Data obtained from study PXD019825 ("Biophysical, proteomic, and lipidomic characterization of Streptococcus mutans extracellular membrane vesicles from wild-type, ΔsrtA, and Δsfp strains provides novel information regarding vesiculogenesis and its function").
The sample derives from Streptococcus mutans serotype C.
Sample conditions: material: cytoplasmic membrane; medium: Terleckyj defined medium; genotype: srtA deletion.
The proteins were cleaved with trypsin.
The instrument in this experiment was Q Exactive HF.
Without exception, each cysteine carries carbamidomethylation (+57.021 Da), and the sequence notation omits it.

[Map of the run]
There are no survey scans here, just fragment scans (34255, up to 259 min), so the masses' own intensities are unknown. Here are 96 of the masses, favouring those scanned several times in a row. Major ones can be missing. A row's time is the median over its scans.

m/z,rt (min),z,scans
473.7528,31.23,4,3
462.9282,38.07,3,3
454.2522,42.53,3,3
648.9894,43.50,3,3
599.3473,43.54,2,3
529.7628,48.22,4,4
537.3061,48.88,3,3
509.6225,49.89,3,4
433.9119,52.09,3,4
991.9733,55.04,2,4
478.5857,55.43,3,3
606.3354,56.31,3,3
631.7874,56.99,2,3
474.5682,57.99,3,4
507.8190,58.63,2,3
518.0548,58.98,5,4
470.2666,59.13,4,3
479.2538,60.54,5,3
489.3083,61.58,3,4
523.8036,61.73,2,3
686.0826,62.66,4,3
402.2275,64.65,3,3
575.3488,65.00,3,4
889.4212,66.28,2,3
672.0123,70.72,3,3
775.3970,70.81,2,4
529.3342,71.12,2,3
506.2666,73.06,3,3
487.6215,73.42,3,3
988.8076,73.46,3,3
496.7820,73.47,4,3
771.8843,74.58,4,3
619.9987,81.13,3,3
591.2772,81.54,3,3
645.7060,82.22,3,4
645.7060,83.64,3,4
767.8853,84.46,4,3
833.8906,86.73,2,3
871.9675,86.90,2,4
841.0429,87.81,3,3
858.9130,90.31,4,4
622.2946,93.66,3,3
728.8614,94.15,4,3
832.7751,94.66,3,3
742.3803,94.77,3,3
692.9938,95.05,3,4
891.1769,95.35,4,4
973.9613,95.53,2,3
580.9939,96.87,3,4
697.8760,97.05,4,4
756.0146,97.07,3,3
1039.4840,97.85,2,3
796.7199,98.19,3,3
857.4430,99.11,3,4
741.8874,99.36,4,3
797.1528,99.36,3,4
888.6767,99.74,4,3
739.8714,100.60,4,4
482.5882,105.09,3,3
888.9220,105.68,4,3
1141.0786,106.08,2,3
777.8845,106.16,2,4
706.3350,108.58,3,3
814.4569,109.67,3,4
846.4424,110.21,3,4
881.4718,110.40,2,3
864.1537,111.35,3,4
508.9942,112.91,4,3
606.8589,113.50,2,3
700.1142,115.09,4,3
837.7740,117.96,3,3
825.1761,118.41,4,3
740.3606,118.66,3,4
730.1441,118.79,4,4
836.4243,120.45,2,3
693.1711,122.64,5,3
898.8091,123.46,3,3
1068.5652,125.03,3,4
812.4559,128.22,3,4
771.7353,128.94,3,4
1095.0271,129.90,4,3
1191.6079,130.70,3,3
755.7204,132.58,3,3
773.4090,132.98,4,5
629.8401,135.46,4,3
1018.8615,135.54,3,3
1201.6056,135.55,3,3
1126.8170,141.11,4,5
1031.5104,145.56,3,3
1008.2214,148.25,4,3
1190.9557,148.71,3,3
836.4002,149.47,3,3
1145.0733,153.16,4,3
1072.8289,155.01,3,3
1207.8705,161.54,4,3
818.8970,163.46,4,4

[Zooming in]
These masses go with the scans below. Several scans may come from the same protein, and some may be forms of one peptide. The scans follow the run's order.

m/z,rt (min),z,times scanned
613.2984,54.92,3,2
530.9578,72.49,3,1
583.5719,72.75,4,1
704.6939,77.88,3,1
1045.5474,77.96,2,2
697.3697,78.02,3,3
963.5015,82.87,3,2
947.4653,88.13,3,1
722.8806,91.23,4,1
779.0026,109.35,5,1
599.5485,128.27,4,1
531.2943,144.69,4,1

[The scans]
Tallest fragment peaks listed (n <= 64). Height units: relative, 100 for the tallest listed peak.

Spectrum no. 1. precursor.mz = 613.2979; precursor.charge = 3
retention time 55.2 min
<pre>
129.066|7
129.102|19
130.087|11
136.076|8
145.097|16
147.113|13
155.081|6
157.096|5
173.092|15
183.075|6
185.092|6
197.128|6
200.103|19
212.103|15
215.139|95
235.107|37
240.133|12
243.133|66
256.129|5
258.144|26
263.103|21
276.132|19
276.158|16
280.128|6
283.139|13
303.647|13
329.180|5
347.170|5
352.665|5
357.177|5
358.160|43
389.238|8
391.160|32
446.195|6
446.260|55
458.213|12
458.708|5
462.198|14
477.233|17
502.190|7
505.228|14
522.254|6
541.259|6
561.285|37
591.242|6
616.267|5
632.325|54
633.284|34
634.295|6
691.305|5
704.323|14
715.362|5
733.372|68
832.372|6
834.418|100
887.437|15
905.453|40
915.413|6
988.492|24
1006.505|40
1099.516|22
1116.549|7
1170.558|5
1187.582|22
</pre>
Fragment ions: y_1-H2O (129.102), y_1-NH3 (130.087), TA-CO internal (145.097), y_1 (147.113), TA-H2O internal (155.081), TA internal (173.092), QA internal (200.103), a_2 (215.139), DF-CO internal (235.107), b_2 (243.133), y_2-H2O (258.144), DF internal (263.103), FQ internal (276.132), y_2 (276.158), FQA internal (347.170), ADGI internal (357.177), b_3 (358.160), y_3 (389.238), DFQ internal (391.160), y_4 (446.260), DFQA internal (462.198), a_4 (477.233), b_4 (505.228), y_5 (561.285), y_6 (632.325), b_5 (633.284), b_6 (704.323), y_7-H2O (715.362), y_7 (733.372), y_8 (834.418), y_9-H2O (887.437), y_9 (905.453), b_8-H2O (915.413), y_10-H2O (988.492), y_10 (1006.505), y_11-H2O (1116.549), y_12-H2O (1187.582)
Proposed sequence: LEDFQAQTATTADGIEK (confident)

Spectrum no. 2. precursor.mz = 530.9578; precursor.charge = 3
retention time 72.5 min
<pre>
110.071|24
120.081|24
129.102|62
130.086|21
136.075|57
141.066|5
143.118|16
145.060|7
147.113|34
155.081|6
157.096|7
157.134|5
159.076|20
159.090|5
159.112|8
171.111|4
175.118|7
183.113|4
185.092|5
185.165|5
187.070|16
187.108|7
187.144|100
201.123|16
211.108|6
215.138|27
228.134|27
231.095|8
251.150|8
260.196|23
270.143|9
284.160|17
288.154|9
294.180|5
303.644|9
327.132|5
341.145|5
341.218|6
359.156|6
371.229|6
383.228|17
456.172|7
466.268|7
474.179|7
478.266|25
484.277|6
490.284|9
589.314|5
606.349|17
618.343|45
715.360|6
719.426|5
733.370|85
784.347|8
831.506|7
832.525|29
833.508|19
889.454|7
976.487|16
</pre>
Fragment ions: y_1-H2O (129.102), y_1-NH3 (130.086), SG internal (145.060), y_1 (147.113), GV internal (157.096), SV-CO internal (159.112), IS-H2O internal (183.113), SV internal (187.108), a_2 (187.144), IS internal (201.123), b_2 (215.138), TE internal (231.095), y_2 (260.196), SVT-H2O internal (270.143), b_3-H2O (284.160), SVT internal (288.154), SGVD internal (359.156), y_3-H2O (371.229), b_4-H2O (383.228), b_5-H2O (484.277), y_4 (490.284), y_6 (618.343), y_7-H2O (715.360), y_7 (733.370), y_9 (889.454), y_10 (976.487)
Proposed sequence: TISVTLSGVDGATEIK (confident)

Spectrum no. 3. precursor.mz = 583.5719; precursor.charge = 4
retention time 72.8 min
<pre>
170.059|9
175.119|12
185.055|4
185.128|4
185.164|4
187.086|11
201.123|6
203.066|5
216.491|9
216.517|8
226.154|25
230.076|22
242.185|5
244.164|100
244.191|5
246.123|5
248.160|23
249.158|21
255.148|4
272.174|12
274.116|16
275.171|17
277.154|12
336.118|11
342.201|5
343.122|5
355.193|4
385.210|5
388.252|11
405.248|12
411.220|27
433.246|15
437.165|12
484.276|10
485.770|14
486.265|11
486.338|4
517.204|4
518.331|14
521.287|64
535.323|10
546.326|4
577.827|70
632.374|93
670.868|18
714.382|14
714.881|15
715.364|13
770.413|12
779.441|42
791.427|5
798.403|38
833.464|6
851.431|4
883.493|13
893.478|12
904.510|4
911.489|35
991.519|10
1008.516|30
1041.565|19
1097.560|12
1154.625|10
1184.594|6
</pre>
Fragment ions: y_2-H2O (226.154), b_2 (242.185), y_2 (244.164), y_3-H2O (355.193), b_3 (405.248), y_9(2+) (485.770), b_4 (518.331), y_10(2+) (521.287), y_11(2+) (577.827), y_12(2+) (670.868), y_13(2+) (714.382), y_13(2+) iso1 (714.881), y_7 (715.364), y_15-H2O(2+) (798.403), b_8 (904.510), y_10 (1041.565)
Proposed sequence: LKYILSDASWIAVRPSGTEPK (confident)

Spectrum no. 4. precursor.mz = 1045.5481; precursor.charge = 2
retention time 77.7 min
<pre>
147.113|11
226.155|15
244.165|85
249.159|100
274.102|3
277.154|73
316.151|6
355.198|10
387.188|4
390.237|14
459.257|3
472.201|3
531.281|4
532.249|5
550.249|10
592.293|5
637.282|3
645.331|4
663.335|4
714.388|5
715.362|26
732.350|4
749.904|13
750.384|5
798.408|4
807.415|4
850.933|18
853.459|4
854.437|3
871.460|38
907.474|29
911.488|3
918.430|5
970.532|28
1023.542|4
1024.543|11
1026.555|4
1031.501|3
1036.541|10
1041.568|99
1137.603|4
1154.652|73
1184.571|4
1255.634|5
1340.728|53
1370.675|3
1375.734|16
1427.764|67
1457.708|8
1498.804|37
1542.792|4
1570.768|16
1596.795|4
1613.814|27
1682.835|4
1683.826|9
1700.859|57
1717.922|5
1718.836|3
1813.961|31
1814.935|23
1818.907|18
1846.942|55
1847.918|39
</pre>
Relative to scan 3, the neutral mass is about 241.18 Da lighter. Shared peaks include scan 3's y_2, y_7, y_10 and y_13(2+). Shifted by that mass: that scan's b_4 to 277.154 (b_2 here), b_8 to 663.335 (b_6 here).
Fragment ions: y_1 (147.113), y_2-H2O (226.155), y_2 (244.165), a_2 (249.159), SDA internal (274.102), b_2 (277.154), LSD internal (316.151), y_3-H2O (355.198), LSDA internal (387.188), b_3 (390.237), b_4-H2O (459.257), PSGTE internal (472.201), y_5 (531.281), b_5 (592.293), b_6-H2O (645.331), b_6 (663.335), y_13(2+) (714.388), y_7 (715.362), b_7-H2O (732.350), y_14(2+) (749.904), y_15-H2O(2+) (798.408), y_15(2+) (807.415), y_16(2+) (850.933), y_8-H2O (853.459), y_8-NH3 (854.437), y_8 (871.460), y_17(2+) (907.474), b_8-H2O (918.430), y_9 (970.532), y_10-NH3 (1024.543), prec-H2O(2+) (1036.541), y_10 (1041.568), y_11 (1154.652), y_12 (1340.728), b_12 (1375.734), y_13 (1427.764), y_14 (1498.804), b_14-NH3 (1542.792), y_15-NH3 (1596.795), y_15 (1613.814), y_16-H2O (1682.835), y_16-NH3 (1683.826), y_16 (1700.859), b_17 (1846.942)
Proposed sequence: YILSDASWIAVRPSGTEPK (confident)

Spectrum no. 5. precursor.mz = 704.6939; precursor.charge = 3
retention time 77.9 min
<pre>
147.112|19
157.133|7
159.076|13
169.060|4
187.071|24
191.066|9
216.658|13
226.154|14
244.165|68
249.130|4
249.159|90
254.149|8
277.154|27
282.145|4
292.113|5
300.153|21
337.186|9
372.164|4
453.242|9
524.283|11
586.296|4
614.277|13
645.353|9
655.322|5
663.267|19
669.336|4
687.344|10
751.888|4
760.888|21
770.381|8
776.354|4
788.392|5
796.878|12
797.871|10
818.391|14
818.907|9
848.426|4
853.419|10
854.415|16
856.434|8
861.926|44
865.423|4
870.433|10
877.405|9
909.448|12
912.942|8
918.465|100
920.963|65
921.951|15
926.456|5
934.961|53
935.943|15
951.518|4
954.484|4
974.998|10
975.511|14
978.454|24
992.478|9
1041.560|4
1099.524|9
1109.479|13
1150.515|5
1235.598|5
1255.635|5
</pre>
Fragment ions: y_1 (147.112), AS internal (159.076), y_2-H2O (226.154), y_2 (244.165), a_2 (249.159), b_2 (277.154), b_5 (614.277), y_16-NH3(2+) (853.419), y_16(2+) (861.926), b_16(2+) (870.433), y_17-H2O(2+) (909.448), y_17(2+) (918.465), b_17-NH3(2+) (926.456), b_17(2+) (934.961), y_18(2+) (974.998), y_10 (1041.560)
Proposed sequence: YILSDASWIAVRPSGTEPK plus a sodium ion in place of a proton (+21.982 Da), site not determined (tentative)

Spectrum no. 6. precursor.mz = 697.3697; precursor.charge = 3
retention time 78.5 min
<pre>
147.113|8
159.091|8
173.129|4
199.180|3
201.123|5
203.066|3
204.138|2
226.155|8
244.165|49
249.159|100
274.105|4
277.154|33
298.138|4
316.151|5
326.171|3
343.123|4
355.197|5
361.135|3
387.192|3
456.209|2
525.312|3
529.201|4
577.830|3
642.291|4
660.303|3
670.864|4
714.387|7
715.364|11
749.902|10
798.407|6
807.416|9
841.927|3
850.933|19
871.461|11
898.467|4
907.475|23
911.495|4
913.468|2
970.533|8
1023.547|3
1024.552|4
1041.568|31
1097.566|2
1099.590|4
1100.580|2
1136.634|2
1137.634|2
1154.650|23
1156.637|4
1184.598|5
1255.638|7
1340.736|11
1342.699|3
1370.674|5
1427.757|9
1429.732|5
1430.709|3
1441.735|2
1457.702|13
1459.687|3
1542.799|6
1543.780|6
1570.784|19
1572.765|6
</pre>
Same neutral mass as scan 4, in a different charge state. The peaks in common include scan 4's y_11, y_12, y_13, y_13(2+), y_14(2+), y_15(2+), y_16(2+) and y_17(2+).
Fragment ions: y_1 (147.113), imm. W (159.091), LS-CO internal (173.129), LS internal (201.123), SD internal (203.066), y_2-H2O (226.155), y_2 (244.165), a_2 (249.159), SDA internal (274.105), b_2 (277.154), LSD-H2O internal (298.138), LSD internal (316.151), y_3-H2O (355.197), SDAS internal (361.135), y_11(2+) (577.830), y_12(2+) (670.864), y_13(2+) (714.387), y_7 (715.364), y_14(2+) (749.902), y_15-H2O(2+) (798.407), y_15(2+) (807.416), y_16-H2O(2+) (841.927), y_16(2+) (850.933), y_8 (871.461), y_17-H2O(2+) (898.467), y_17(2+) (907.475), y_9 (970.533), y_10-H2O (1023.547), y_10-NH3 (1024.552), y_10 (1041.568), y_11-H2O (1136.634), y_11-NH3 (1137.634), y_11 (1154.650), y_12 (1340.736), y_13 (1427.757), b_14-NH3 (1542.799)
Proposed sequence: YILSDASWIAVRPSGTEPK (confident)

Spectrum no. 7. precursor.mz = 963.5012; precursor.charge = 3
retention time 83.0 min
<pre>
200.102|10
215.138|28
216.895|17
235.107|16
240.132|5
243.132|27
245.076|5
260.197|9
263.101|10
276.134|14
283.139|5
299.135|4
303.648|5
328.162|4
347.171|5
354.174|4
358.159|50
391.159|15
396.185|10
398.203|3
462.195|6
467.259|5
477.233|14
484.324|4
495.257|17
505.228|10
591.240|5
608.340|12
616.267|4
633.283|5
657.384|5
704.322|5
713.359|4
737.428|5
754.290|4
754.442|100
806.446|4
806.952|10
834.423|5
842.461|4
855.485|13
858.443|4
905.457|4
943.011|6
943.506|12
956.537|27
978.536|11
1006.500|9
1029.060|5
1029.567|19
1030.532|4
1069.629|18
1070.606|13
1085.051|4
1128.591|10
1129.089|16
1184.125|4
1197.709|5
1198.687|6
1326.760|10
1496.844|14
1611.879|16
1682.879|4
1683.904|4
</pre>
Against scan 1, this peptide measures about 1050.61 Da heavier. The peaks in common include that scan's b_2, b_3, b_4, b_5 and b_6. Shifted by that mass: scan 1's y_1 to 1197.709 (y_11 here), y_2 to 1326.760 (y_12 here), y_4 to 1496.844 (y_14 here), y_5 to 1611.879 (y_15 here).
Fragment ions: QA internal (200.102), a_2 (215.138), DF-CO internal (235.107), b_2 (243.132), ED internal (245.076), y_2 (260.197), DF internal (263.101), FQ internal (276.134), PSN internal (299.135), QAQ internal (328.162), FQA internal (347.171), b_3 (358.159), DFQ internal (391.159), PPSN internal (396.185), PSNV internal (398.203), DFQA internal (462.195), a_4 (477.233), PPSNV internal (495.257), b_4 (505.228), PPSNVL internal (608.340), b_5-NH3 (616.267), b_5 (633.283), y_6 (657.384), b_6 (704.322), y_7-NH3 (737.428), y_7 (754.442), y_15(2+) (806.446), y_8 (855.485), y_18(2+) (943.011), y_18(2+) iso1 (943.506), y_9 (956.537), y_19(2+) (978.536), y_20(2+) (1029.060), y_10 (1069.629), y_22(2+) (1128.591), y_22(2+) iso1 (1129.089), y_23-NH3(2+) (1184.125), y_11 (1197.709), y_12 (1326.760), y_14 (1496.844), y_15 (1611.879)
Proposed sequence: LEDFQAQTATTADGIEKLTTPPSNVLK (confident)

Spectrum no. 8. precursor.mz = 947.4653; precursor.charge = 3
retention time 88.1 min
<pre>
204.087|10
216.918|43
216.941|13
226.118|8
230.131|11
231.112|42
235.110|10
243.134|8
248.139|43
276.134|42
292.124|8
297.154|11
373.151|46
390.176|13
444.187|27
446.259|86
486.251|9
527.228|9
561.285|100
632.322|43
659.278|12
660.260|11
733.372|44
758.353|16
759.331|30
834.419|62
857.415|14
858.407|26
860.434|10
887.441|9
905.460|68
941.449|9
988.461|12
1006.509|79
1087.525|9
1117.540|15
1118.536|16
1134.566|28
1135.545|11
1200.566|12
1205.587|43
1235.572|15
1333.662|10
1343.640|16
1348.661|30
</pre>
Relative to scan 1, this peptide measures about 1002.50 Da heavier. Shared peaks include that scan's y_4, y_5, y_6, y_7, y_8, y_9 and y_10.
Fragment ions: LE internal (243.134), a_2 (248.139), b_2 (276.134), b_3-NH3 (373.151), b_3 (390.176), b_4-NH3 (444.187), y_4 (446.259), KLED internal (486.251), y_5 (561.285), y_6 (632.322), b_6-H2O (659.278), b_6-NH3 (660.260), y_7 (733.372), b_7-H2O (758.353), b_7-NH3 (759.331), y_8 (834.419), b_8-H2O (857.415), b_8-NH3 (858.407), y_9-H2O (887.441), y_9 (905.460), prec-H2O(3+) (941.449), y_10 (1006.509), y_11-NH3 (1117.540), y_11-NH3 iso1 (1118.536), y_11 (1134.566), y_12 (1205.587), y_13 (1333.662), b_12-NH3 (1343.640)
Proposed sequence: QFNATDVVKLEDFQAQTATTADGIEK (fairly confident)

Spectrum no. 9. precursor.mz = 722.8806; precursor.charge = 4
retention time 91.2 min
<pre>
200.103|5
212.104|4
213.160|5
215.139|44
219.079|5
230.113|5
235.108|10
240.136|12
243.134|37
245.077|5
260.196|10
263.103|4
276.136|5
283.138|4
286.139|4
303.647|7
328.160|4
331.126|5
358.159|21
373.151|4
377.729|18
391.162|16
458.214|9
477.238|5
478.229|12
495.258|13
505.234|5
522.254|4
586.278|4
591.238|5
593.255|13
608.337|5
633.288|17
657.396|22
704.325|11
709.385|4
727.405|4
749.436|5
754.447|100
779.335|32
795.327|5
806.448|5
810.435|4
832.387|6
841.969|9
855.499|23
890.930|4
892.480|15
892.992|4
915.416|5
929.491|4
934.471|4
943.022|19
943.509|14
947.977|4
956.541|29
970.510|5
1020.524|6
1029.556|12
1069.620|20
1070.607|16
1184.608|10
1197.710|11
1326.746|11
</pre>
The same neutral mass as scan 7, in a different charge state, but 8 min later. Recurring here: that scan's y_7, y_8, y_9, y_10, y_11, y_12, y_15(2+) and y_18(2+).
Fragment ions: QA internal (200.103), QT-H2O internal (212.104), VL internal (213.160), a_2 (215.139), QT internal (230.113), DF-CO internal (235.108), b_2 (243.134), ED internal (245.077), y_2 (260.196), DF internal (263.103), FQ internal (276.136), DGI internal (286.139), QAQ internal (328.160), b_3 (358.159), y_7(2+) (377.729), DFQ internal (391.162), PPSNV internal (495.258), b_4 (505.234), PPSNVL internal (608.337), b_5 (633.288), y_6 (657.396), b_6 (704.325), y_7 (754.447), y_15(2+) (806.448), b_7 (832.387), y_16(2+) (841.969), y_8 (855.499), y_17(2+) (892.480), b_8-H2O (915.416), y_18(2+) (943.022), y_9 (956.541), y_10 (1069.620), y_11 (1197.710), y_12 (1326.746)
Proposed sequence: LEDFQAQTATTADGIEKLTTPPSNVLK (confident)

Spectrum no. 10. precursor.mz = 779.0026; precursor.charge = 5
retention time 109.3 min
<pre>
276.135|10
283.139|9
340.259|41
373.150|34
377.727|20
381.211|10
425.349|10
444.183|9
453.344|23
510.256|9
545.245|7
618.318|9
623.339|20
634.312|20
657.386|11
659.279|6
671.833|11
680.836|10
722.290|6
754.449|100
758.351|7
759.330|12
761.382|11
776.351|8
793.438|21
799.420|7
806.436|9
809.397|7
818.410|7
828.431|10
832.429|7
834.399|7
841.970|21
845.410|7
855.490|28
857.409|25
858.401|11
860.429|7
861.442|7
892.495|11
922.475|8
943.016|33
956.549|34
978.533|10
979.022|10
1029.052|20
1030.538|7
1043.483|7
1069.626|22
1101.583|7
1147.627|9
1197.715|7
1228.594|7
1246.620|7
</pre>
Compared with scan 9, the neutral mass is about 1002.48 Da heavier. Recurring here: that scan's y_8, y_9, y_10, y_11, y_15(2+), y_16(2+), y_17(2+) and y_18(2+).
Fragment ions: b_2 (276.135), b_3-NH3 (373.150), y_7(2+) (377.727), b_4-NH3 (444.183), b_5-NH3 (545.245), b_11(2+) (623.339), y_6 (657.386), b_6-H2O (659.279), b_12-H2O(2+) (671.833), b_12(2+) (680.836), y_7 (754.449), b_7-H2O (758.351), b_7-NH3 (759.330), b_7 (776.351), y_15(2+) (806.436), b_14-H2O(2+) (809.397), b_14(2+) (818.410), y_16(2+) (841.970), b_15-NH3(2+) (845.410), y_8 (855.490), b_8-H2O (857.409), b_8-NH3 (858.401), y_17(2+) (892.495), y_18(2+) (943.016), y_9 (956.549), y_19(2+) (978.533), y_20(2+) (1029.052), y_10 (1069.626), y_11 (1197.715)
Proposed sequence: QFNATDVVKLEDFQAQTATTADGIEKLTTPPSNVLK (fairly confident)
Likely interfering peptide: LLLIIGPCSSDNEEAVLEYAK, charge 3, m/z 778.74; its peaks: b_3 (340.259), y_3 (381.211), b_4 (453.344), y_4 (510.256)

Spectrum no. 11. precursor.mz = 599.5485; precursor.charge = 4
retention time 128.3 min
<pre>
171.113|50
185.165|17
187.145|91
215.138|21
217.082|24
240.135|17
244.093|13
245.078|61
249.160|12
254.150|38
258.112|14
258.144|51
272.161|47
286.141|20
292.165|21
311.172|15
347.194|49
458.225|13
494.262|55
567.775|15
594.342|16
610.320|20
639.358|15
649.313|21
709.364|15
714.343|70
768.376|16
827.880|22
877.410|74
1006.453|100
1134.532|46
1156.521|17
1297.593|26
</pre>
Fragment ions: b_2 (171.113), LT-CO internal (187.145), LT internal (215.138), DE-CO internal (217.082), ADG internal (244.093), DE internal (245.078), b_3-H2O (254.150), y_2-H2O (258.144), b_3 (272.161), DGI internal (286.141), YK internal (292.165), y_3 (347.194), y_4 (494.262), y_9(2+) (567.775), b_7-H2O (610.320), y_10(2+) (649.313), y_6 (714.343), y_13(2+) (827.880), y_7 (877.410), y_8 (1006.453), y_9 (1134.532), y_10 (1297.593)
Proposed sequence: GLTLADGIDEIYKEYGYFAEK (confident)

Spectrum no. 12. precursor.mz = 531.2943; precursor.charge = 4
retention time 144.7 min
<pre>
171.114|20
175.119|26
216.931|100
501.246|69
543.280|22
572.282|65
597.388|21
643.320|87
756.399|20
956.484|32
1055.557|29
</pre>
Fragment ions: AV internal (171.114), y_1 (175.119), y_3 (501.246), b_5 (543.280), y_4 (572.282), y_5 (643.320), y_6 (756.399), y_8 (956.484), y_9 (1055.557)
Proposed sequence: DKDAIQAVLIVAEIAAYYR (fairly confident)

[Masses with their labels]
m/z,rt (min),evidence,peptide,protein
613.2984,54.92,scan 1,LEDFQAQTATTADGIEK,Phosphoglucomutase (A0AAX1K4R5)
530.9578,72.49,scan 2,TISVTLSGVDGATEIK,Phosphoglucomutase (A0AAX1K4R5)
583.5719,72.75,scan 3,LKYILSDASWIAVRPSGTEPK,Phosphoglucomutase (A0AAX1K4R5)
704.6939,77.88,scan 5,YILSDASWIAVRPSGTEPK with a sodium ion in place of a proton (+21.982 Da) (unlocalised) (only a guess),"Phosphoglucomutase (A0AAX1K4R5), if the peptide is right"
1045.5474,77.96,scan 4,YILSDASWIAVRPSGTEPK,Phosphoglucomutase (A0AAX1K4R5)
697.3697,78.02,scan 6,YILSDASWIAVRPSGTEPK,Phosphoglucomutase (A0AAX1K4R5)
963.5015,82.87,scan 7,LEDFQAQTATTADGIEKLTTPPSNVLK,Phosphoglucomutase (A0AAX1K4R5)
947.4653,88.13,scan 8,QFNATDVVKLEDFQAQTATTADGIEK,Phosphoglucomutase (A0AAX1K4R5)
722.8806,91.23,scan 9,LEDFQAQTATTADGIEKLTTPPSNVLK,Phosphoglucomutase (A0AAX1K4R5)
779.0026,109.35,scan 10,QFNATDVVKLEDFQAQTATTADGIEKLTTPPSNVLK,Phosphoglucomutase (A0AAX1K4R5)
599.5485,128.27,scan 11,GLTLADGIDEIYKEYGYFAEK,Phosphoglucomutase (A0AAX1K4R5)
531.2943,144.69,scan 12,DKDAIQAVLIVAEIAAYYR,Phosphoglucomutase (A0AAX1K4R5)

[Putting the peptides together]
- Scans 1, 2, 3, 4, 6, 7, 8, 9, 10, 11 and 12: 9 peptides of Phosphoglucomutase (IGS65_002860, A0AAX1K4R5). These scans cover residues 416-434, 437-473 and 486-540 of its 571 residues. Scan 5 may belong here too.